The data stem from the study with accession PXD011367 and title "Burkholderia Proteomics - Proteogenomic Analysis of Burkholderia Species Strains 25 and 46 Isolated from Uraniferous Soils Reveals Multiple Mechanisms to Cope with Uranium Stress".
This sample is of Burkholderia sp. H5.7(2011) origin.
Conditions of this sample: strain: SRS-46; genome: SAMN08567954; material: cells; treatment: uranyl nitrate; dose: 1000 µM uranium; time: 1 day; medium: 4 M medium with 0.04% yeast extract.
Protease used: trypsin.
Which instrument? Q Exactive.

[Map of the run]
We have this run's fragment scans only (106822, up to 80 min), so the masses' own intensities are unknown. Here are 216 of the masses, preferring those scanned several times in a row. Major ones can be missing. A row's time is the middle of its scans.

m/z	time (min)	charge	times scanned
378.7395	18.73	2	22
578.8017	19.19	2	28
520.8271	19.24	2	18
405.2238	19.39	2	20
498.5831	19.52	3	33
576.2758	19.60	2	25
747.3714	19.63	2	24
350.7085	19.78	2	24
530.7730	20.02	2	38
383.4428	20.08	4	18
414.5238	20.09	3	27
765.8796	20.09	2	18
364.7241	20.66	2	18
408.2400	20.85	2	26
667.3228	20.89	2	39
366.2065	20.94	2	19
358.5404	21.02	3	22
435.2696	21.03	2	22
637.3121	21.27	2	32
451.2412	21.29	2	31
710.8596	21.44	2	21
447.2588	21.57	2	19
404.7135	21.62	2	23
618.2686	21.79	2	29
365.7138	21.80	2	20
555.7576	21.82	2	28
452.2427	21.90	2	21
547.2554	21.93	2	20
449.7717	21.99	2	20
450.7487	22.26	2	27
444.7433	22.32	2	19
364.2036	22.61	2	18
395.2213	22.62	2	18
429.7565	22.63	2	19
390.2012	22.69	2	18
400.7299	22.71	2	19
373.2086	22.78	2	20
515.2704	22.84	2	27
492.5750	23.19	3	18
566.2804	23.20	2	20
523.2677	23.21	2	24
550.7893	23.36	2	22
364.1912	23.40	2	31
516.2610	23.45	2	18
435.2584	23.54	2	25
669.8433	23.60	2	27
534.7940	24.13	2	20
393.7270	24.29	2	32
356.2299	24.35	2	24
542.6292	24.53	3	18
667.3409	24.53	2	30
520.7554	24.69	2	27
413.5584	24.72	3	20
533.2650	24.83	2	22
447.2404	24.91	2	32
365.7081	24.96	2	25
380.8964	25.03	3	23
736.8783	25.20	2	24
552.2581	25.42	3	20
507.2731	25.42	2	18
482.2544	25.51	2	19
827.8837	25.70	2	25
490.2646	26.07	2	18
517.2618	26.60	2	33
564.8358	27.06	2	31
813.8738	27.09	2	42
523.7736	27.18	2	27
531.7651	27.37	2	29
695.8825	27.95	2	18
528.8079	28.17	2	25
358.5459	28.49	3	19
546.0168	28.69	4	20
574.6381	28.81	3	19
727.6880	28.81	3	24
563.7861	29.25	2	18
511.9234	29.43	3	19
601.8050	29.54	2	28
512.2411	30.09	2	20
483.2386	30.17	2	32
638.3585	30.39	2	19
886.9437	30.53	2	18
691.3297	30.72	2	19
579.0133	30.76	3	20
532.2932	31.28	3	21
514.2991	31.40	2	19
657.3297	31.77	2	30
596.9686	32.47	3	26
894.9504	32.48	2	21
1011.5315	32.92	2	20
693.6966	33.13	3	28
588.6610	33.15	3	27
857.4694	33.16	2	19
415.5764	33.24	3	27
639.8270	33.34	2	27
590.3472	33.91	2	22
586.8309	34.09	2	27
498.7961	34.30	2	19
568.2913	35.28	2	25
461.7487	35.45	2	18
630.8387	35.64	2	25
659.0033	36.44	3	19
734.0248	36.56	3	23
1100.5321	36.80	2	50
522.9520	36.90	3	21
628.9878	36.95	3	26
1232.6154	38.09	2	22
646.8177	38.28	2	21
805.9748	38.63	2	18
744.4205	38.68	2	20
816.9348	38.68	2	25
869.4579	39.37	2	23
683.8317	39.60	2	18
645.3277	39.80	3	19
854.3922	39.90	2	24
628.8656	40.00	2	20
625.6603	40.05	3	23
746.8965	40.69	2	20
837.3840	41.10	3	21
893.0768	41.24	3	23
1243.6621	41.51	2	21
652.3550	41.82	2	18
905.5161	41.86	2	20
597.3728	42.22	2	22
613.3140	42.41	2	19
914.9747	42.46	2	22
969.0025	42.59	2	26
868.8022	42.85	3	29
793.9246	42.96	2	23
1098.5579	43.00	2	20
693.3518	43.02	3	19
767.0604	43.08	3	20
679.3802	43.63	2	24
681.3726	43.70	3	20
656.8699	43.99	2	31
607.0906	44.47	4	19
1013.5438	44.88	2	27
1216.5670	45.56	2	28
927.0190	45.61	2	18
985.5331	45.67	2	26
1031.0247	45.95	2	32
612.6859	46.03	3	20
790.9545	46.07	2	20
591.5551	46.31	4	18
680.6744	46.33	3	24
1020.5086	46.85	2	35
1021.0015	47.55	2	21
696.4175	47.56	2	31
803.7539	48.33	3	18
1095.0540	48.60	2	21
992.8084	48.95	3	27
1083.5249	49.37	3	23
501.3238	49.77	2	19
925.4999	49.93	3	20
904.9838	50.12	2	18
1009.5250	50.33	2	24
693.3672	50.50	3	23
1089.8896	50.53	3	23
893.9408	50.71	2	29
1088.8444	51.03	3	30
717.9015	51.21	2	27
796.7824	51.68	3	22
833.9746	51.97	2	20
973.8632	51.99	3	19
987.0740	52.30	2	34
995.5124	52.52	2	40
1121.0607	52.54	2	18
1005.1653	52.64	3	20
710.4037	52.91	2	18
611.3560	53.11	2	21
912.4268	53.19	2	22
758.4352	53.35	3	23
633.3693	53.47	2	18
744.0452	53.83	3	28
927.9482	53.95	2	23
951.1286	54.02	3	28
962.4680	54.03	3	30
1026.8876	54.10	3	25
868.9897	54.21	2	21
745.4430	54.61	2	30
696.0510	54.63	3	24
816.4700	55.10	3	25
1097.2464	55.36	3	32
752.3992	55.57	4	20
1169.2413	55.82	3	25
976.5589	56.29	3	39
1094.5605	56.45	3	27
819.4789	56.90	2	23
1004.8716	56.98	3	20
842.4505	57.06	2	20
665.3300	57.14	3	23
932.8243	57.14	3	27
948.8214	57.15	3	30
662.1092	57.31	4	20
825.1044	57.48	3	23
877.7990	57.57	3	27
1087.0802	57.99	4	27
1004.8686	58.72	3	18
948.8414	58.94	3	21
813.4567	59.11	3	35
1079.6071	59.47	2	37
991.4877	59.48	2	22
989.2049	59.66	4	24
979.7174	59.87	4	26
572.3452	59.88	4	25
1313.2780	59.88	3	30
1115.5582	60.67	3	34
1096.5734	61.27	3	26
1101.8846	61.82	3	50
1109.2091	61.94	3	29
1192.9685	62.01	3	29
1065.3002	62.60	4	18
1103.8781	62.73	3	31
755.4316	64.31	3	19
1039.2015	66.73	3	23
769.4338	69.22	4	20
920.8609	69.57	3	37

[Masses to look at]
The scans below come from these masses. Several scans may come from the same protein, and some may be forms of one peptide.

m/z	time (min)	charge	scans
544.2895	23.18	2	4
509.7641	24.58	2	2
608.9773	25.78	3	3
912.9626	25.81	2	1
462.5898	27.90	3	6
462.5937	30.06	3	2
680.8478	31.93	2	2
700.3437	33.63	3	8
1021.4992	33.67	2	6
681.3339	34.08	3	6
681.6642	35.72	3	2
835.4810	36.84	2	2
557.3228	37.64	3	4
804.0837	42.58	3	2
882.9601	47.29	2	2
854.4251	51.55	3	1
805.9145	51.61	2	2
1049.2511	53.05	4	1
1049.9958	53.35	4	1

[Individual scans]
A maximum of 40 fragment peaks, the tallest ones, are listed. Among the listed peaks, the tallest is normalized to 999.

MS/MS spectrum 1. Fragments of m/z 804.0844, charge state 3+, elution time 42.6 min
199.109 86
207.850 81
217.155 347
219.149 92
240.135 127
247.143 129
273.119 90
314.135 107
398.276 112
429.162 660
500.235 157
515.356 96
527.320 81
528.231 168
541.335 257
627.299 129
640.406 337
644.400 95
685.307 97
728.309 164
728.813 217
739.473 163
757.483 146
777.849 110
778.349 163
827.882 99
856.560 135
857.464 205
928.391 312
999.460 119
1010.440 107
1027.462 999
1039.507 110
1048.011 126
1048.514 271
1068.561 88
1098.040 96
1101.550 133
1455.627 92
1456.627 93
What each peak is: 217.155 -> y2 +VV | 515.356 -> y5 +KAV | 644.400 -> y6 +E | 757.483 -> y7 +I | 856.560 -> y8 +V | 273.119 -> b3 +TGN | 685.307 -> b7 | 928.391 -> b9 +QD | 1027.462 -> b10 +V | 1455.627 -> b14 | 728.309 -> b14++ | 777.849 -> b15++ +V | 1048.011 -> b20++ | 739.473 -> y7-H2O | 527.320 -> y10-NH3++ | 1010.440 -> b10-NH3 | 1039.507 -> b20-NH3++ | 999.460 -> a10 | 199.109 -> internal PT | 314.135 -> internal PTD | 398.276 -> internal KAVV | 429.162 -> internal PTDD | 528.231 -> internal PTDDV | 627.299 -> internal PTDDVV | 728.813 -> b14++ isotope | 778.349 -> b15++ isotope | 1048.514 -> b20++ isotope | 1456.627 -> b14 isotope
Candidate: TGNAGFHQDVPTDDVVIEKAVVV [0.99]
Protein: Peptidyl-prolyl cis-trans isomerase (cyp18, A0AA89CDJ2, Burkholderia cepacia)

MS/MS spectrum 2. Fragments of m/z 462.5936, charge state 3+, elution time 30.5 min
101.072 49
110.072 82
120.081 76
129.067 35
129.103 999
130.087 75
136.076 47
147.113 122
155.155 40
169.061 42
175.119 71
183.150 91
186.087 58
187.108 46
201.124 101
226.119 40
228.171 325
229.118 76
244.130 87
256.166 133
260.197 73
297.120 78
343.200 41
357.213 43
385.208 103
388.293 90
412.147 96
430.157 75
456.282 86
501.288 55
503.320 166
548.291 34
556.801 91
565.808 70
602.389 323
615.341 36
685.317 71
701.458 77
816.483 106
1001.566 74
What each peak is: 147.113 -> y1 +K | 260.197 -> y2 +I | 388.293 -> y3 +K | 503.320 -> y4 +D | 602.389 -> y5 +V | 701.458 -> y6 +V | 816.483 -> y7 +D | 1001.566 -> y9 +GQ | 501.288 -> y9++ | 565.808 -> y10++ +E | 615.341 -> y11++ +V | 256.166 -> b2 +(+57.02)-VV | 385.208 -> b3 +E | 685.317 -> b6 +GQD | 130.087 -> y1-NH3 | 556.801 -> y10-H2O++ | 129.103 -> a1 | 228.171 -> a2 | 357.213 -> a3 | 186.087 -> internal GQ | 201.124 -> internal VE-CO | 229.118 -> internal VE | 244.130 -> internal DK | 343.200 -> internal VDK | 430.157 -> internal EGQD | 456.282 -> internal VDKI | 101.072 -> imm(Q)
Candidate: (+57.02)-VVEGQDVVDKIK [0.85]
Protein: Peptidyl-prolyl cis-trans isomerase (cyp18, A0AA89CDJ2, Burkholderia cepacia)

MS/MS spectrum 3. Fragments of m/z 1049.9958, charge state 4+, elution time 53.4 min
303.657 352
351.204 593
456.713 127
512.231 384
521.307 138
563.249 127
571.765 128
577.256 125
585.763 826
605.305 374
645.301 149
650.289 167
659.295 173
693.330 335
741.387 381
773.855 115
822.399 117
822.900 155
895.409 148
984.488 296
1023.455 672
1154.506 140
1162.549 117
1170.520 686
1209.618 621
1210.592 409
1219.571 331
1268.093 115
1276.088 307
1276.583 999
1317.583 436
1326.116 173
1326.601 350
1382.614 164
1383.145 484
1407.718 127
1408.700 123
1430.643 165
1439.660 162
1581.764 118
What each peak is: 351.204 -> y3 +FGK | 521.307 -> y5 +AV | 741.387 -> y7 +GY | 984.488 -> y9 +GW | 1209.618 -> y11 +PQ | 605.305 -> y11++ | 1407.718 -> y13 +PT | 1581.764 -> y15 +SS | 1219.571 -> y22++ | 1276.583 -> y23++ +N | 1326.116 -> y24++ +V | 1383.145 -> y25++ +N | 1439.660 -> y26++ +I | 1023.455 -> b10 | 512.231 -> b10++ | 1170.520 -> b11 +F | 585.763 -> b11++ | 1317.583 -> b12 +F | 659.295 -> b12++ | 1430.643 -> b13 +I | 822.399 -> b15++ +NV | 577.256 -> b11-NH3++ | 650.289 -> b12-H2O++ | 822.900 -> b15++ isotope
Candidate: TNDPHSATAQFFINVNDN(+0.98)DFLNHSSPTPQGWGYAVFGK via the M+2 peak [0.30]; else TNDPHSATAQFFINVNDNDFLN(+0.98)HSSPTPQGWGYAVFGK via the M+2 peak [0.25]; else TNDPHSATAQFFINVN(+0.98)DNDFLNHSSPTPQGWGYAVFGK via the M+2 peak [0.15]; else TNDPHSATAQFFINVNDNDFLNHSSPTPQGWGYAVFGK via the M+3 peak [0.10]
The 1 Da shift has two readings: isotope or deamidation.
Protein: Peptidyl-prolyl cis-trans isomerase (cyp18, A0AA89CDJ2, Burkholderia cepacia)

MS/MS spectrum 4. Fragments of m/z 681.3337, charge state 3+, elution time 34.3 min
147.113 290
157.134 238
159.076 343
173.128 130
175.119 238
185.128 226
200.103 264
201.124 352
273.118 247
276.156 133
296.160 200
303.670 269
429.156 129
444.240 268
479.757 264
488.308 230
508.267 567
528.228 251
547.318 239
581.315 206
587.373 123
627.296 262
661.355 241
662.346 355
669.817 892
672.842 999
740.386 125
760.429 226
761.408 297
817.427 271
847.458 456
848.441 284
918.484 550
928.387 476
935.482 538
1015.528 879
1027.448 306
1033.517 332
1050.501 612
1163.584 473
Against scan 1, this peptide measures about 368.25 Da lighter. Shared peaks include that scan's b3, b9 and b10. Shifted by that mass: scan 1's y6 to 276.156 (y2 here), y8 to 488.308 (y4 here).
What each peak is: 147.113 -> y1 +K | 276.156 -> y2 +E | 488.308 -> y4 +VI | 587.373 -> y5 +V | 817.427 -> y7 +DD | 918.484 -> y8 +T | 1015.528 -> y9 +P | 508.267 -> y9++ | 159.076 -> b2 +TG | 273.118 -> b3 +N | 928.387 -> b9 | 1027.448 -> b10 +V | 528.228 -> internal PTDDV | 627.296 -> internal PTDDVV
Candidate: TGNAGFHQDVPTDDVVIEK [0.99]
Protein: Peptidyl-prolyl cis-trans isomerase (cyp18, A0AA89CDJ2, Burkholderia cepacia)

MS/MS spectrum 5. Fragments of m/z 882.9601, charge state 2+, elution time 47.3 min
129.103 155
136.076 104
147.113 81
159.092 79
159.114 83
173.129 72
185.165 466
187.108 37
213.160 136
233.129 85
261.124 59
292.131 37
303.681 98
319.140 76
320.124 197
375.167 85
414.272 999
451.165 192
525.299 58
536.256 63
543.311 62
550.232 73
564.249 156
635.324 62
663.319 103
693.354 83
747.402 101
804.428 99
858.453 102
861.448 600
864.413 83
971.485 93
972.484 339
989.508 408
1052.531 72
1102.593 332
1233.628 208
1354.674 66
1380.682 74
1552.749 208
What each peak is: 147.113 -> y1 +K | 414.272 -> y4 +PGL | 543.311 -> y5 +E | 747.402 -> y7 +GF | 804.428 -> y8 +G | 861.448 -> y9 +G | 989.508 -> y10 +Q | 1102.593 -> y11 +I | 1233.628 -> y12 +M | 1552.749 -> y15 +N(+0.98)GF | 213.160 -> b2 +VI | 663.319 -> b6 | 129.103 -> y1-H2O | 525.299 -> y5-H2O | 971.485 -> y10-H2O | 972.484 -> y10-NH3 | 185.165 -> a2 | 635.324 -> a6 | 319.140 -> internal GGGF | 320.124 -> internal N(+0.98)GF | 451.165 -> internal N(+0.98)GFM
Candidate: VIN(+0.98)GFMIQGGGFEPGLK [0.98]
Protein: Peptidyl-prolyl cis-trans isomerase (cyp18, A0AA89CDJ2, Burkholderia cepacia)

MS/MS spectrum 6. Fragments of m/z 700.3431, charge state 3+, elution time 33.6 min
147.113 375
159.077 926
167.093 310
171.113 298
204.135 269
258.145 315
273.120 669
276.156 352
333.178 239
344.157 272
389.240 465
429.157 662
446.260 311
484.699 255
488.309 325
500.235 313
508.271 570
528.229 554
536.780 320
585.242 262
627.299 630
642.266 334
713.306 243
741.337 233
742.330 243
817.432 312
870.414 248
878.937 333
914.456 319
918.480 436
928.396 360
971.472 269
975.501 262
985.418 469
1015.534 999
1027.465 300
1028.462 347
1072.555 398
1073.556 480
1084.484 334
What each peak is: no ion series assigned
Candidate: none found

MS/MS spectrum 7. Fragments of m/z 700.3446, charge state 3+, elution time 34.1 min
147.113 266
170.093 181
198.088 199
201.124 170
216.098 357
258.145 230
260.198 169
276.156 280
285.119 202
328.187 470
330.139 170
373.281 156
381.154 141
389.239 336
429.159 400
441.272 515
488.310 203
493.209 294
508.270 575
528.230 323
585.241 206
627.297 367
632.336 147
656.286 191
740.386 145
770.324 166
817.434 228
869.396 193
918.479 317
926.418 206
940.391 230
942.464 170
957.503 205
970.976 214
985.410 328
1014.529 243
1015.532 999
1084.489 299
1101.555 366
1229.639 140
Against scan 4, this peptide measures about 57.03 Da heavier. The peaks in common include that scan's y1, y2, y4, y7, y8, y9 and y9++. Shifted by that mass: scan 4's b9 to 985.410, b10 to 1084.489.
What each peak is: 147.113 -> y1 +K | 276.156 -> y2 +E | 389.239 -> y3 +I | 488.310 -> y4 +V | 817.434 -> y7 +DDV | 918.479 -> y8 +T | 1015.532 -> y9 +P | 508.270 -> y9++ | 1229.639 -> y11 +DV | 942.464 -> y17++ | 970.976 -> y18++ +G | 216.098 -> b2 +(+57.02)-TG | 330.139 -> b3 +N | 985.410 -> b9 | 493.209 -> b9++ | 1084.489 -> b10 +V | 258.145 -> y2-H2O | 198.088 -> b2-H2O | 381.154 -> internal HQD | 429.159 -> internal PTDD | 441.272 -> internal VVIE | 528.230 -> internal PTDDV | 627.297 -> internal PTDDVV
Candidate: (+57.02)-TGNAGFHQDVPTDDVVIEK [0.85]
Protein: Peptidyl-prolyl cis-trans isomerase (cyp18, A0AA89CDJ2, Burkholderia cepacia)

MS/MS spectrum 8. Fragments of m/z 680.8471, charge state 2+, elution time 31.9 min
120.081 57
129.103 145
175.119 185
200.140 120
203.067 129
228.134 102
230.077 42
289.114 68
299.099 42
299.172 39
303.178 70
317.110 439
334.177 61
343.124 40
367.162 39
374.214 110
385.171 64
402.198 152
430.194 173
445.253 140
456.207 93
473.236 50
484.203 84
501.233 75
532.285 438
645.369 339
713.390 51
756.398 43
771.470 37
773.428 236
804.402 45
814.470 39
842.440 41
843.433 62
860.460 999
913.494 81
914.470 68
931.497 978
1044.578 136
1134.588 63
What each peak is: 773.428 -> y7 | 860.460 -> y8 +S | 931.497 -> y9 +A | 430.194 -> b5 | 501.233 -> b6 +A | 129.103 -> y1-H2O | 756.398 -> y7-NH3 | 843.433 -> y8-NH3 | 913.494 -> y9-H2O | 914.470 -> y9-NH3 | 402.198 -> a5 | 473.236 -> a6 | 200.140 -> internal NL-CO | 228.134 -> internal NL
Candidate: DAVGSASNLGK(+43.01)GNK [0.25]; else DAVGSASNLGKGNK(+43.01) [0.15]
The fragments leave the site open.
Protein: Delta-aminolevulinic acid dehydratase (hemB, A0AAE8NG33, Burkholderia cepacia), if the peptide is right

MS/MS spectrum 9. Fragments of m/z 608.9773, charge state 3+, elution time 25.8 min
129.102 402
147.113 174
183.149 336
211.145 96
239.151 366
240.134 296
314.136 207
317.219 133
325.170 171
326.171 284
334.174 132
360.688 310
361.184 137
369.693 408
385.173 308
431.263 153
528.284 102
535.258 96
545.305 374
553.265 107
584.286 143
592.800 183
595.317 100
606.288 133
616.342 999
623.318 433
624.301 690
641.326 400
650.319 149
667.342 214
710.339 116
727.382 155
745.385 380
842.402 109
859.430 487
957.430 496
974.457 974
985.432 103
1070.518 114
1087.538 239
What each peak is: 147.113 -> y1 +K | 317.219 -> y3 +GL | 431.263 -> y4 +N | 545.305 -> y5 +N | 616.342 -> y6 +A | 745.385 -> y7 +E | 859.430 -> y8 +N | 974.457 -> y9 +D | 1087.538 -> y10 +I | 592.800 -> y11++ +P | 641.326 -> b6 | 369.693 -> b7++ +P | 129.102 -> y1-H2O | 528.284 -> y5-NH3 | 842.402 -> y8-NH3 | 957.430 -> y9-NH3 | 1070.518 -> y10-NH3 | 584.286 -> y11-NH3++ | 239.151 -> b2-H2O | 240.134 -> b2-NH3 | 553.265 -> b5-NH3 | 623.318 -> b6-H2O | 624.301 -> b6-NH3 | 360.688 -> b7-H2O++ | 361.184 -> b7-NH3++ | 183.149 -> internal PI-CO | 211.145 -> internal PI | 314.136 -> internal PTD | 326.171 -> internal PID | 385.173 -> internal PTDA
Candidate: QKPTDAPIDNEANNGLK [0.99]
Protein: Peptidyl-prolyl cis-trans isomerase (cyp18, A0AA89CDJ2, Burkholderia cepacia)

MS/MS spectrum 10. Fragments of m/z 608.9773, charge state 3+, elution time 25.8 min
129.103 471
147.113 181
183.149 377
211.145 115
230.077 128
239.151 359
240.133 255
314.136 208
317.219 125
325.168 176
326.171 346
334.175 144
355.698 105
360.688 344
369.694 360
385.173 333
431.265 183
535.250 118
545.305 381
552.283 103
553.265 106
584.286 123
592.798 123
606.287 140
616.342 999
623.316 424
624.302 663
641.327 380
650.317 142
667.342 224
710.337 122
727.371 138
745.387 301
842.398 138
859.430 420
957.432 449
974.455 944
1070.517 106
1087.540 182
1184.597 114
The same precursor as scan 9 and at about the same time. The peaks in common include that scan's y4, y5, y6, y7, y8, y9, y10 and y11++.
What each peak is: 147.113 -> y1 +K | 317.219 -> y3 +GL | 431.265 -> y4 +N | 545.305 -> y5 +N | 616.342 -> y6 +A | 745.387 -> y7 +E | 859.430 -> y8 +N | 974.455 -> y9 +D | 1087.540 -> y10 +I | 1184.597 -> y11 +P | 592.798 -> y11++ | 641.327 -> b6 | 369.694 -> b7++ +P | 129.103 -> y1-H2O | 727.371 -> y7-H2O | 842.398 -> y8-NH3 | 957.432 -> y9-NH3 | 1070.517 -> y10-NH3 | 584.286 -> y11-NH3++ | 239.151 -> b2-H2O | 240.133 -> b2-NH3 | 552.283 -> b5-H2O | 553.265 -> b5-NH3 | 623.316 -> b6-H2O | 624.302 -> b6-NH3 | 360.688 -> b7-H2O++ | 183.149 -> internal PI-CO | 211.145 -> internal PI | 230.077 -> internal DN | 314.136 -> internal PTD | 326.171 -> internal PID | 385.173 -> internal PTDA
Candidate: QKPTDAPIDNEANNGLK [0.99]
Protein: Peptidyl-prolyl cis-trans isomerase (cyp18, A0AA89CDJ2, Burkholderia cepacia)

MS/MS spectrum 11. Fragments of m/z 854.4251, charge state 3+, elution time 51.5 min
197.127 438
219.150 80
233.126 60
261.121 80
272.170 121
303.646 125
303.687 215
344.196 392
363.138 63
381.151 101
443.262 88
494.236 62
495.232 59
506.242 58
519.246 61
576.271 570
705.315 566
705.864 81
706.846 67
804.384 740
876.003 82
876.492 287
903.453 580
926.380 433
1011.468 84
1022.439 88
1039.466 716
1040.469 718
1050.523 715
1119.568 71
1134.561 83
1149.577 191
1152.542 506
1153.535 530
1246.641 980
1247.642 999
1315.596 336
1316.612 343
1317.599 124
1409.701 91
What each peak is: 519.246 -> y4 | 576.271 -> y5 +G | 705.315 -> y6 +E | 804.384 -> y7 +V | 903.453 -> y8 +V | 1050.523 -> y9 +F | 1149.577 -> y10 +V | 1246.641 -> y11 +P | 1409.701 -> y12 +Y | 381.151 -> b3 +ENH | 494.236 -> b4 +L | 926.380 -> b8 | 1039.466 -> b9 +L | 1152.542 -> b10 +I | 1315.596 -> b11 +Y | 706.846 -> b12++ +P | 363.138 -> b3-H2O | 1022.439 -> b9-NH3 | 1011.468 -> a9 | 197.127 -> internal PV | 233.126 -> internal YP-CO | 261.121 -> internal YP | 344.196 -> internal PVF | 443.262 -> internal PVFV | 1040.469 -> b9 isotope | 1153.535 -> b10 isotope | 1247.642 -> y11 isotope
Candidate: ENHLTTDDLIYPVFVVEGTNER [0.99]
Protein: Delta-aminolevulinic acid dehydratase (hemB, A0AAE8NG33, Burkholderia cepacia)

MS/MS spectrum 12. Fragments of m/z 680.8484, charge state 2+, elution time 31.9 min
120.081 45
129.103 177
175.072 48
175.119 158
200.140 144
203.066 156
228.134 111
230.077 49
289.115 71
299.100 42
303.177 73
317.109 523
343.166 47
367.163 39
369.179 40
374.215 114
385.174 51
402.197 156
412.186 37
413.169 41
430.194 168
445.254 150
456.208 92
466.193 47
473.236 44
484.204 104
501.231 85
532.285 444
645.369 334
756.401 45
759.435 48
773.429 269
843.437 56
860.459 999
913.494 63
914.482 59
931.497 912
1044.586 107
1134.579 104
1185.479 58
What each peak is: 773.429 -> y7 | 860.459 -> y8 +S | 931.497 -> y9 +A | 430.194 -> b5 | 501.231 -> b6 +A | 129.103 -> y1-H2O | 756.401 -> y7-NH3 | 843.437 -> y8-NH3 | 913.494 -> y9-H2O | 412.186 -> b5-H2O | 402.197 -> a5 | 473.236 -> a6 | 200.140 -> internal NL-CO | 228.134 -> internal NL
Candidate: DAVGSASNLGK(+43.01)GNK [0.30]; else DAVGSASNLGKGNK(+43.01) [0.05]
The fragments leave the site open.
Protein: Delta-aminolevulinic acid dehydratase (hemB, A0AAE8NG33, Burkholderia cepacia), if the peptide is right

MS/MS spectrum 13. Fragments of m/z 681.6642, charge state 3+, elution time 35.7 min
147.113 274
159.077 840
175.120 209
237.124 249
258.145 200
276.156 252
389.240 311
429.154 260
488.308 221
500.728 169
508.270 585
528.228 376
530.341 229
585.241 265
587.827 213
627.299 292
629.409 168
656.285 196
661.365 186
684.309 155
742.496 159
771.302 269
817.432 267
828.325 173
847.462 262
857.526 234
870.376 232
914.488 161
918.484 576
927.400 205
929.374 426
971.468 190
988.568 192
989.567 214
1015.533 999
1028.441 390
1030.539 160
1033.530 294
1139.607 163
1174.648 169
Against scan 4, the neutral mass is about 0.99 Da heavier. Shared peaks include scan 4's b2, y1, y2, y4, y7, y8, y9 and y9++. Shifted by that mass: that scan's b9 to 929.374, b10 to 1028.441.
What each peak is: 147.113 -> y1 +K | 276.156 -> y2 +E | 389.240 -> y3 +I | 488.308 -> y4 +V | 817.432 -> y7 +DDV | 918.484 -> y8 +T | 1015.533 -> y9 +P | 508.270 -> y9++ | 971.468 -> y18++ | 159.077 -> b2 +TG | 929.374 -> b9 | 1028.441 -> b10 +V | 258.145 -> y2-H2O | 528.228 -> internal PTDDV | 627.299 -> internal PTDDVV
Candidate: TGN(+0.98)AGFHQDVPTDDVVIEK [0.70]; else TGNAGFHQ(+0.98)DVPTDDVVIEK [0.25]
The fragments leave the site open.
Protein: Peptidyl-prolyl cis-trans isomerase (cyp18, A0AA89CDJ2, Burkholderia cepacia)

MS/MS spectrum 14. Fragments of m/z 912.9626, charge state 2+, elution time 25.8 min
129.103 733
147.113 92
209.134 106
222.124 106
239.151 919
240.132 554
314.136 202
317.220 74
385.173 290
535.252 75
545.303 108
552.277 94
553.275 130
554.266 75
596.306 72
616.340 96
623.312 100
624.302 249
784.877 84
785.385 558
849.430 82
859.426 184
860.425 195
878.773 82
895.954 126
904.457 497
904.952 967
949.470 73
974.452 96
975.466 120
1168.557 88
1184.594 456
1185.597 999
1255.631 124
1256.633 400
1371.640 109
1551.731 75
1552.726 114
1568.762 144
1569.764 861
The same neutral mass as scan 9, in a different charge state and at about the same time. Shared peaks include that scan's y1, y3, y5, y6, y8 and y9.
What each peak is: 147.113 -> y1 +K | 317.220 -> y3 +GL | 545.303 -> y5 +NN | 616.340 -> y6 +A | 859.426 -> y8 +NE | 974.452 -> y9 +D | 1184.594 -> y11 +PI | 1255.631 -> y12 +A | 1568.762 -> y15 +PTD | 784.877 -> y15++ | 129.103 -> y1-H2O | 1551.731 -> y15-NH3 | 239.151 -> b2-H2O | 240.132 -> b2-NH3 | 552.277 -> b5-H2O | 623.312 -> b6-H2O | 624.302 -> b6-NH3 | 949.470 -> b9-NH3 | 904.457 -> precursor-NH3++ | 314.136 -> internal PTD | 385.173 -> internal PTDA | 860.425 -> y8 isotope | 904.952 -> precursor-NH3++ isotope | 1552.726 -> y15-NH3 isotope
Candidate: QKPTDAPIDNEANNGLK [0.99]
Protein: Peptidyl-prolyl cis-trans isomerase (cyp18, A0AA89CDJ2, Burkholderia cepacia)

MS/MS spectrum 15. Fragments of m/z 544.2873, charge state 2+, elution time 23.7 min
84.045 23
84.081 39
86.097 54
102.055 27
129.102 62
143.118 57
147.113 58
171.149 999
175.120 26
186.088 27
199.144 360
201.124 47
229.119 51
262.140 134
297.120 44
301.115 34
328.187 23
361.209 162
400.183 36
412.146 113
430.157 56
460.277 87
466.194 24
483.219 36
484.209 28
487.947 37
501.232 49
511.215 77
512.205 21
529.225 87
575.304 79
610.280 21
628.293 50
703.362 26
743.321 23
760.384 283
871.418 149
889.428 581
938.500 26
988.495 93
What each peak is: 147.113 -> y1 +K | 262.140 -> y2 +D | 361.209 -> y3 +V | 460.277 -> y4 +V | 575.304 -> y5 +D | 703.362 -> y6 +Q | 760.384 -> y7 +G | 889.428 -> y8 +E | 988.495 -> y9 +V | 199.144 -> b2 +VV | 328.187 -> b3 +E | 628.293 -> b6 +GQD | 129.102 -> y1-H2O | 871.418 -> y8-H2O | 610.280 -> b6-H2O | 171.149 -> a2 | 186.088 -> internal GQ | 201.124 -> internal VE-CO | 229.119 -> internal VE | 301.115 -> internal GQD | 400.183 -> internal GQDV | 430.157 -> internal EGQD | 84.045 -> imm(E-H2O) | 84.081 -> imm(K-NH3) | 102.055 -> imm(E)
Candidate: VVEGQDVVDK [0.99]
Protein: Peptidyl-prolyl cis-trans isomerase (cyp18, A0AA89CDJ2, Burkholderia cepacia)

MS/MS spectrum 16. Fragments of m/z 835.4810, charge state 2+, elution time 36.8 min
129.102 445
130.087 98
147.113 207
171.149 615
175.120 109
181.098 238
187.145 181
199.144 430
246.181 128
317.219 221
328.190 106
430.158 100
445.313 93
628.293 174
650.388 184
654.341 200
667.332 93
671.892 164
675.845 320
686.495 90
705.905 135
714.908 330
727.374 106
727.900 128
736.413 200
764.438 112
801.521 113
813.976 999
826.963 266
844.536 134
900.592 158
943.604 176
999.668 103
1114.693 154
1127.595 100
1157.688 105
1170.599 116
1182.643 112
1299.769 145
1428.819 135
Compared with scan 15, this peptide measures about 582.39 Da heavier. Shared peaks include that scan's b2, b3, b6 and y1. Moved by the same mass: that scan's y2 to 844.536 (y7 here), y3 to 943.604 (y8 here), y5 to 1157.688 (y10 here).
What each peak is: 147.113 -> y1 +K | 246.181 -> y2 +V | 844.536 -> y7 | 943.604 -> y8 +V | 1157.688 -> y10 +DV | 671.892 -> y12++ +GQ | 736.413 -> y13++ +E | 199.144 -> b2 +VV | 328.190 -> b3 +E | 628.293 -> b6 +GQD | 727.374 -> b7 +V | 1182.643 -> b11 | 129.102 -> y1-H2O | 130.087 -> y1-NH3 | 727.900 -> y13-NH3++ | 171.149 -> a2 | 826.963 -> precursor-NH3++ | 430.158 -> internal EGQD
Candidate: VVEGQDVVDKIK(+57.02)GVK [0.55]; else VVEGQDVVD(+57.02)KIKGVK [0.15]
The fragments leave the site open.
Protein: Peptidyl-prolyl cis-trans isomerase (cyp18, A0AA89CDJ2, Burkholderia cepacia), if the peptide is right

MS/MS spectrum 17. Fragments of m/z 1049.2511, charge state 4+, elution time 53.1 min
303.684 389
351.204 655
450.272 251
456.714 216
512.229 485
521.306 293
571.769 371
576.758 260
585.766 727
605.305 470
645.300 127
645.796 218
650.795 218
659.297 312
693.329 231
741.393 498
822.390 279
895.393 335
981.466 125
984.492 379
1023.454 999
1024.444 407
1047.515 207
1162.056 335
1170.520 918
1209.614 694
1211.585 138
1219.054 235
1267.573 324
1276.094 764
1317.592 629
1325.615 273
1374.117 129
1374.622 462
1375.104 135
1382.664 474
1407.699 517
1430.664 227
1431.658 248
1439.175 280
What each peak is: 351.204 -> y3 +FGK | 450.272 -> y4 +V | 521.306 -> y5 +A | 741.393 -> y7 +GY | 984.492 -> y9 +GW | 1209.614 -> y11 +PQ | 605.305 -> y11++ | 1407.699 -> y13 +PT | 1219.054 -> y22++ | 1276.094 -> y23++ +N | 1325.615 -> y24++ +V | 1382.664 -> y25++ +N | 1439.175 -> y26++ +I | 895.393 -> b9 | 1023.454 -> b10 +Q | 512.229 -> b10++ | 1170.520 -> b11 +F | 585.766 -> b11++ | 1317.592 -> b12 +F | 659.297 -> b12++ | 1430.664 -> b13 +I | 822.390 -> b15++ +NV | 1267.573 -> y23-NH3++ | 1374.117 -> y25-NH3++ | 576.758 -> b11-H2O++ | 650.795 -> b12-NH3++ | 1431.658 -> b13 isotope
Candidate: TNDPHSATAQFFINVNDNDFLNHSSPTPQGWGYAVFGK [0.90]
Protein: Peptidyl-prolyl cis-trans isomerase (cyp18, A0AA89CDJ2, Burkholderia cepacia)

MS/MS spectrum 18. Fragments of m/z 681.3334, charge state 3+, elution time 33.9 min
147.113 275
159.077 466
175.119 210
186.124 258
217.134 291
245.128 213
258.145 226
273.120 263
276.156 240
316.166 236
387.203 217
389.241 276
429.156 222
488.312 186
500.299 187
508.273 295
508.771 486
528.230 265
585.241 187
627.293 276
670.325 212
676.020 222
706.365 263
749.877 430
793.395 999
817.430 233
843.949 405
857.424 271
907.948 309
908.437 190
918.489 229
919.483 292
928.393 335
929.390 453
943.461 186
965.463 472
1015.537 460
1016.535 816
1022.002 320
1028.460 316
Same precursor as scan 4 and at about the same time. Recurring here: scan 4's b9, y1, y2, y4, y7, y8, y9 and y9++.
What each peak is: 147.113 -> y1 +K | 276.156 -> y2 +E | 389.241 -> y3 +I | 488.312 -> y4 +V | 817.430 -> y7 +DDV | 918.489 -> y8 +T | 1015.537 -> y9 +P | 508.273 -> y9++ | 159.077 -> b2 +TG | 273.120 -> b3 +N | 928.393 -> b9 | 258.145 -> y2-H2O | 245.128 -> a3 | 528.230 -> internal PTDDV
Candidate: TGNAGFHQDVPTDDVVIEK [0.99]
Protein: Peptidyl-prolyl cis-trans isomerase (cyp18, A0AA89CDJ2, Burkholderia cepacia)

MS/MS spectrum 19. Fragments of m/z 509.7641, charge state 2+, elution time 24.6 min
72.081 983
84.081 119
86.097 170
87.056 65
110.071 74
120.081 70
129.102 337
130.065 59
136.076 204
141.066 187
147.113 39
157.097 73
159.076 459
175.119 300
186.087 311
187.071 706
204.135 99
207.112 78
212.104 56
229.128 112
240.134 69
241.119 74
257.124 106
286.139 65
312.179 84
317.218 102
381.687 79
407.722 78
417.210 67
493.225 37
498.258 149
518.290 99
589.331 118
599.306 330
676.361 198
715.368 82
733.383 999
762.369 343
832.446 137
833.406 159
What each peak is: 147.113 -> y1 +K | 204.135 -> y2 +G | 317.218 -> y3 +L | 518.290 -> y5 +SN | 589.331 -> y6 +A | 676.361 -> y7 +S | 733.383 -> y8 +G | 832.446 -> y9 +V | 187.071 -> b2 +DA | 286.139 -> b3 +V | 129.102 -> y1-H2O | 715.368 -> y8-H2O | 407.722 -> y9-H2O++ | 159.076 -> a2 | 157.097 -> internal VG | 72.081 -> imm(V) | 84.081 -> imm(K-NH3) | 86.097 -> imm(L/I) | 87.056 -> imm(N)
Candidate: DAVGSASNLGK [0.99]
Protein: Delta-aminolevulinic acid dehydratase (hemB, A0AAE8NG33, Burkholderia cepacia)
Looks chimeric with: GGAAYTWHR (2+), giving 175.119 -> y1 | 186.087 -> b3 | 257.124 -> b4 | 312.179 -> y2 | 498.258 -> y3 | 599.306 -> y4 | 762.369 -> y5 | 833.406 -> y6

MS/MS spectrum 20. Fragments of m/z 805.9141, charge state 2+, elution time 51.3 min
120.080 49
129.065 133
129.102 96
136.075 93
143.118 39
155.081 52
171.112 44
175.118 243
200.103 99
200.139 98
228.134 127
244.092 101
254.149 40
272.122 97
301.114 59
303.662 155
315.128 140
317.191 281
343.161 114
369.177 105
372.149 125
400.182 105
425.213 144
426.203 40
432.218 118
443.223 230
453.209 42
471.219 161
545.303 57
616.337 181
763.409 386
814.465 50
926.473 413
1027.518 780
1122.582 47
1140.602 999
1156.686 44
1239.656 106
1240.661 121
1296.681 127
What each peak is: 175.118 -> y1 +R | 317.191 -> y3 +AA | 432.218 -> y4 +D | 545.303 -> y5 +L | 616.337 -> y6 +A | 763.409 -> y7 +F | 926.473 -> y8 +Y | 1027.518 -> y9 +T | 1140.602 -> y10 +L | 1239.656 -> y11 +V | 1296.681 -> y12 +G | 129.065 -> b2 +AG | 200.103 -> b3 +A | 315.128 -> b4 +D | 372.149 -> b5 +G | 471.219 -> b6 +V | 1122.582 -> y10-H2O | 453.209 -> b6-H2O | 443.223 -> a6 | 244.092 -> internal GAD | 272.122 -> internal DGV | 301.114 -> internal GADG | 343.161 -> internal ADGV | 120.080 -> imm(F) | 136.075 -> imm(Y) | 1240.661 -> y11 isotope
Candidate: AGADGVLTYFALDAAR [0.99]
Protein: Delta-aminolevulinic acid dehydratase (hemB, A0AAE8NG33, Burkholderia cepacia)

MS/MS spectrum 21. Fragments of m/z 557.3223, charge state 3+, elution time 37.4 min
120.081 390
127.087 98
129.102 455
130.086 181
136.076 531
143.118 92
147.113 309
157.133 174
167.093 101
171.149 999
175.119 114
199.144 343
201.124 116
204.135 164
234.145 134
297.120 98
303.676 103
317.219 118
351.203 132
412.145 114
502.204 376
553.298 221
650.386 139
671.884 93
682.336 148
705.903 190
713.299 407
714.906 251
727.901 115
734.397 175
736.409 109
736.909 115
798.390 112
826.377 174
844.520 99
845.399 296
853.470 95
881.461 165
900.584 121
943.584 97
What each peak is: 147.113 -> y1 +K | 844.520 -> y7 | 943.584 -> y8 +V | 671.884 -> y12++ | 736.409 -> y13++ +E | 199.144 -> b2 +VV | 129.102 -> y1-H2O | 130.086 -> y1-NH3 | 727.901 -> y13-NH3++ | 171.149 -> a2 | 736.909 -> y13++ isotope
Candidate: VVEGQDVVD(+57.02)KIKGVK [0.25]; else VVEGQDVVDKIK(+57.02)GVK [0.05]; else VVEGQDVVDK(+57.02)IKGVK [0.05]
The fragments leave the site open.
Protein: Peptidyl-prolyl cis-trans isomerase (cyp18, A0AA89CDJ2, Burkholderia cepacia), if the peptide is right

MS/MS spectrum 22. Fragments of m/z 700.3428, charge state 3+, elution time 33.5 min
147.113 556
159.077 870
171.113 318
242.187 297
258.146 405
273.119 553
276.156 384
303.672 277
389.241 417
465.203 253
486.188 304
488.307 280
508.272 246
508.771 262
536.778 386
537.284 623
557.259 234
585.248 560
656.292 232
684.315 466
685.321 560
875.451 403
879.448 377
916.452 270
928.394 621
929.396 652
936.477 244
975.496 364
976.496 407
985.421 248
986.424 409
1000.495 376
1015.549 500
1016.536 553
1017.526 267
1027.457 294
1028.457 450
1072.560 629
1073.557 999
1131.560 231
What each peak is: 147.113 -> y1 +K | 276.156 -> y2 +E | 389.241 -> y3 +I | 488.307 -> y4 +V | 975.496 -> y8 | 1072.560 -> y9 +P | 536.778 -> y9++ | 159.077 -> b2 +TG | 273.119 -> b3 +N | 928.394 -> b9 | 1027.457 -> b10 +V | 258.146 -> y2-H2O | 585.248 -> internal PTD(+57.02)DV | 684.315 -> internal PTD(+57.02)DVV | 929.396 -> b9 isotope | 976.496 -> y8 isotope
Candidate: TGNAGFHQDVPTD(+57.02)DVVIEK [0.35]; else TGNAGFHQDVPTDD(+57.02)VVIEK [0.35]
The fragments leave the site open.
Protein: Peptidyl-prolyl cis-trans isomerase (cyp18, A0AA89CDJ2, Burkholderia cepacia), if the peptide is right

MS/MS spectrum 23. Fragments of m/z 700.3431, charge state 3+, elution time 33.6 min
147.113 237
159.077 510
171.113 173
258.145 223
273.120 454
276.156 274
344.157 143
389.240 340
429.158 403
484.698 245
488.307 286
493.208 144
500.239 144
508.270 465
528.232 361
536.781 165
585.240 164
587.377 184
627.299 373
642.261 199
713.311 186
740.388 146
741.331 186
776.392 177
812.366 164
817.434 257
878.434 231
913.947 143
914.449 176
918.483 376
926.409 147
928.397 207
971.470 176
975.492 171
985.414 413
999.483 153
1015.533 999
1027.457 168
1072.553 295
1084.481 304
What each peak is: 147.113 -> y1 +K | 276.156 -> y2 +E | 389.240 -> y3 +I | 488.307 -> y4 +V | 587.377 -> y5 +V | 817.434 -> y7 +DD | 918.483 -> y8 +T | 1015.533 -> y9 +P | 508.270 -> y9++ | 776.392 -> y13++ | 878.434 -> y15++ +GF | 913.947 -> y16++ +A | 999.483 -> y18++ +GN | 159.077 -> b2 +TG | 273.120 -> b3 +N | 344.157 -> b4 +A | 985.414 -> b9 | 493.208 -> b9++ | 1084.481 -> b10 +V | 258.145 -> y2-H2O | 484.698 -> b9-NH3++ | 528.232 -> internal PTDDV | 585.240 -> internal FH(+57.02)QD | 627.299 -> internal PTDDVV | 914.449 -> y16++ isotope
Candidate: TGNAGFH(+57.02)QDVPTDDVVIEK [0.50]; else TGNAGFHQD(+57.02)VPTDDVVIEK [0.25]
The fragments leave the site open.
Protein: Peptidyl-prolyl cis-trans isomerase (cyp18, A0AA89CDJ2, Burkholderia cepacia), if the peptide is right

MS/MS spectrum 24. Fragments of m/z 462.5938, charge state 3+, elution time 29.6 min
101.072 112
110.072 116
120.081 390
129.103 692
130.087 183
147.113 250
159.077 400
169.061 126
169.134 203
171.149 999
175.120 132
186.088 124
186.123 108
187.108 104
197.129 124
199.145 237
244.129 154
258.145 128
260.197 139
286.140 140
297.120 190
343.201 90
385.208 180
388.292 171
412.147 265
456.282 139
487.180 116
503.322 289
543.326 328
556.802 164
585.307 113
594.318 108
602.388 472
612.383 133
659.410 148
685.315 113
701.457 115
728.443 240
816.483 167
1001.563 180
Same precursor as scan 2. A modification may sit on another residue here, which would move the fragments between the two sites. The peaks in common include that scan's y1, y2, y3, y4, y5, y6, y7 and y9.
What each peak is: 147.113 -> y1 +K | 260.197 -> y2 +I | 388.292 -> y3 +K | 503.322 -> y4 +D | 602.388 -> y5 +V | 701.457 -> y6 +V | 816.483 -> y7 +D | 1001.563 -> y9 +GQ | 594.318 -> y10++ +E(+57.02) | 199.145 -> b2 +VV | 385.208 -> b3 +E(+57.02) | 685.315 -> b6 +GQD | 129.103 -> y1-H2O | 130.087 -> y1-NH3 | 585.307 -> y10-H2O++ | 171.149 -> a2 | 186.088 -> internal GQ | 244.129 -> internal DK | 258.145 -> internal VE(+57.02)-CO | 286.140 -> internal VE(+57.02) | 343.201 -> internal VDK | 456.282 -> internal VDKI | 487.180 -> internal E(+57.02)GQD | 101.072 -> imm(Q)
Candidate: VVE(+57.02)GQDVVDKIK [0.75]
Protein: Peptidyl-prolyl cis-trans isomerase (cyp18, A0AA89CDJ2, Burkholderia cepacia), if the peptide is right

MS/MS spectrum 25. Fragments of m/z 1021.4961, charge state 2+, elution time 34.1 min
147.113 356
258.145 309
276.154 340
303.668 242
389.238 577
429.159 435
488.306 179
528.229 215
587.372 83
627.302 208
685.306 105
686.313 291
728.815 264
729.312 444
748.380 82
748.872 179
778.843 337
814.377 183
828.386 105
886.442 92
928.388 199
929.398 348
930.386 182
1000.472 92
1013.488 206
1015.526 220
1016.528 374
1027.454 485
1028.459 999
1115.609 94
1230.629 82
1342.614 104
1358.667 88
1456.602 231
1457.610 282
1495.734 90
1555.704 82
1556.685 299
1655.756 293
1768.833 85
The same neutral mass as scan 18, at another charge and at about the same time. Shared peaks include that scan's b9, y1, y2, y3, y4 and y9.
What each peak is: 147.113 -> y1 +K | 276.154 -> y2 +E | 389.238 -> y3 +I | 488.306 -> y4 +V | 587.372 -> y5 +V | 1015.526 -> y9 | 685.306 -> b7 | 928.388 -> b9 +QD | 1027.454 -> b10 +V | 258.145 -> y2-H2O | 429.159 -> internal PTDD | 528.229 -> internal PTDDV
Candidate: TGNAGFHQDVPTDDVVIEK [0.90]
Protein: Peptidyl-prolyl cis-trans isomerase (cyp18, A0AA89CDJ2, Burkholderia cepacia)

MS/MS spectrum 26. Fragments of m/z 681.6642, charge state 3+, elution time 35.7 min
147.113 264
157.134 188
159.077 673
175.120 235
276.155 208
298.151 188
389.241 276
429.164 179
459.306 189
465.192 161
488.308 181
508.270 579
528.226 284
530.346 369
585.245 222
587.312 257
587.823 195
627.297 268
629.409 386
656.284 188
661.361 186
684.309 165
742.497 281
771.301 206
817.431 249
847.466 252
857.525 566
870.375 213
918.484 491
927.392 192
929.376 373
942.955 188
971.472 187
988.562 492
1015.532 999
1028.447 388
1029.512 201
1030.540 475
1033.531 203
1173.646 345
Compared with scan 4, this peptide measures about 0.99 Da heavier. Shared peaks include scan 4's b2, y1, y2, y4, y7, y8, y9 and y9++. Shifted by that mass: scan 4's b9 to 929.376, b10 to 1028.447.
What each peak is: 147.113 -> y1 +K | 276.155 -> y2 +E | 389.241 -> y3 +I | 488.308 -> y4 +V | 817.431 -> y7 +DDV | 918.484 -> y8 +T | 1015.532 -> y9 +P | 508.270 -> y9++ | 942.955 -> y17++ | 971.472 -> y18++ +G | 159.077 -> b2 +TG | 929.376 -> b9 | 465.192 -> b9++ | 1028.447 -> b10 +V | 429.164 -> internal PTDD | 627.297 -> internal PTDDVV
Candidate: TGN(+0.98)AGFHQDVPTDDVVIEK [0.75]; else TGNAGFHQ(+0.98)DVPTDDVVIEK [0.20]
The fragments leave the site open.
Protein: Peptidyl-prolyl cis-trans isomerase (cyp18, A0AA89CDJ2, Burkholderia cepacia)

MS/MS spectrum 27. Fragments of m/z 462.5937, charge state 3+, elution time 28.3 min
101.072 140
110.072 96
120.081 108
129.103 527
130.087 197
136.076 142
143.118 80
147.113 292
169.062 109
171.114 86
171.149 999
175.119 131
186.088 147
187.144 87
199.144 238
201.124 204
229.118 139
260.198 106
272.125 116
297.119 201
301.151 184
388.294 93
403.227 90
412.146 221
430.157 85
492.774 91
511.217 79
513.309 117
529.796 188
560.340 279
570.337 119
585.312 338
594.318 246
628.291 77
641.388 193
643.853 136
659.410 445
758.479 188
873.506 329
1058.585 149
Same precursor as scan 2, but 2 min earlier. A modification may sit on another residue here, which would move the fragments between the two sites. Recurring here: that scan's y1, y2 and y3.
What each peak is: 147.113 -> y1 +K | 260.198 -> y2 +I | 388.294 -> y3 +K | 560.340 -> y4 +D(+57.02) | 659.410 -> y5 +V | 758.479 -> y6 +V | 873.506 -> y7 +D | 1058.585 -> y9 +GQ | 529.796 -> y9++ | 594.318 -> y10++ +E | 643.853 -> y11++ +V | 199.144 -> b2 +VV | 628.291 -> b6 | 129.103 -> y1-H2O | 130.087 -> y1-NH3 | 492.774 -> y8-NH3++ | 585.312 -> y10-H2O++ | 171.149 -> a2 | 186.088 -> internal GQ | 201.124 -> internal VE-CO | 229.118 -> internal VE | 272.125 -> internal VD(+57.02) | 301.151 -> internal D(+57.02)K | 430.157 -> internal EGQD | 101.072 -> imm(Q)
Candidate: VVEGQDVVD(+57.02)KIK [0.90]
Protein: Peptidyl-prolyl cis-trans isomerase (cyp18, A0AA89CDJ2, Burkholderia cepacia)

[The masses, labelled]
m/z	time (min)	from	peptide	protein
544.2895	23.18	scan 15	VVEGQDVVDK	cyp18
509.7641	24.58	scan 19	DAVGSASNLGK	hemB
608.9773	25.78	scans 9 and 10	QKPTDAPIDNEANNGLK	cyp18
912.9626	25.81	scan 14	QKPTDAPIDNEANNGLK	cyp18
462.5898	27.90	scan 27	VVEGQDVVD(+57.02)KIK	cyp18
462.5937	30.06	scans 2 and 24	(+57.02)-VVEGQDVVDKIK	cyp18
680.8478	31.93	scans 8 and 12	DAVGSASNLGK(+43.01)GNK (only a guess)	hemB, if the peptide is right
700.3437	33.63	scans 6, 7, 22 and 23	(+57.02)-TGNAGFHQDVPTDDVVIEK	cyp18
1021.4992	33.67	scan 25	TGNAGFHQDVPTDDVVIEK	cyp18
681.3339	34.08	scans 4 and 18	TGNAGFHQDVPTDDVVIEK	cyp18
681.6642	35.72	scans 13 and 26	TGN(+0.98)AGFHQDVPTDDVVIEK (site uncertain)	cyp18
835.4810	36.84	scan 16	VVEGQDVVDKIK(+57.02)GVK (uncertain)	cyp18, if the peptide is right
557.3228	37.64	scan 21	VVEGQDVVD(+57.02)KIKGVK (only a guess)	cyp18, if the peptide is right
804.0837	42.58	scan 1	TGNAGFHQDVPTDDVVIEKAVVV	cyp18
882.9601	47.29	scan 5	VIN(+0.98)GFMIQGGGFEPGLK	cyp18
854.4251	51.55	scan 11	ENHLTTDDLIYPVFVVEGTNER	hemB
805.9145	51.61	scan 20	AGADGVLTYFALDAAR	hemB
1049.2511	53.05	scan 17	TNDPHSATAQFFINVNDNDFLNHSSPTPQGWGYAVFGK	cyp18
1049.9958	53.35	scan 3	TNDPHSATAQFFINVNDN(+0.98)DFLNHSSPTPQGWGYAVFGK via the M+2 peak (uncertain)	cyp18

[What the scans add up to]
- Scans 1, 2, 3, 4, 5, 7, 9, 10, 13, 14, 15, 17, 18, 25, 26 and 27: 7 peptides of Peptidyl-prolyl cis-trans isomerase (cyp18, A0AA89CDJ2, Burkholderia cepacia). These scans cover residues 44-77, 88-137 and 141-163 of its 163 residues. Scans 16, 21, 22, 23 and 24 may belong here too.
- Scans 11, 19 and 20: 3 peptides of Delta-aminolevulinic acid dehydratase (hemB, A0AAE8NG33, Burkholderia cepacia). These scans cover residues 24-45, 210-220 and 311-326 of its 332 residues. Scans 8 and 12 may belong here too.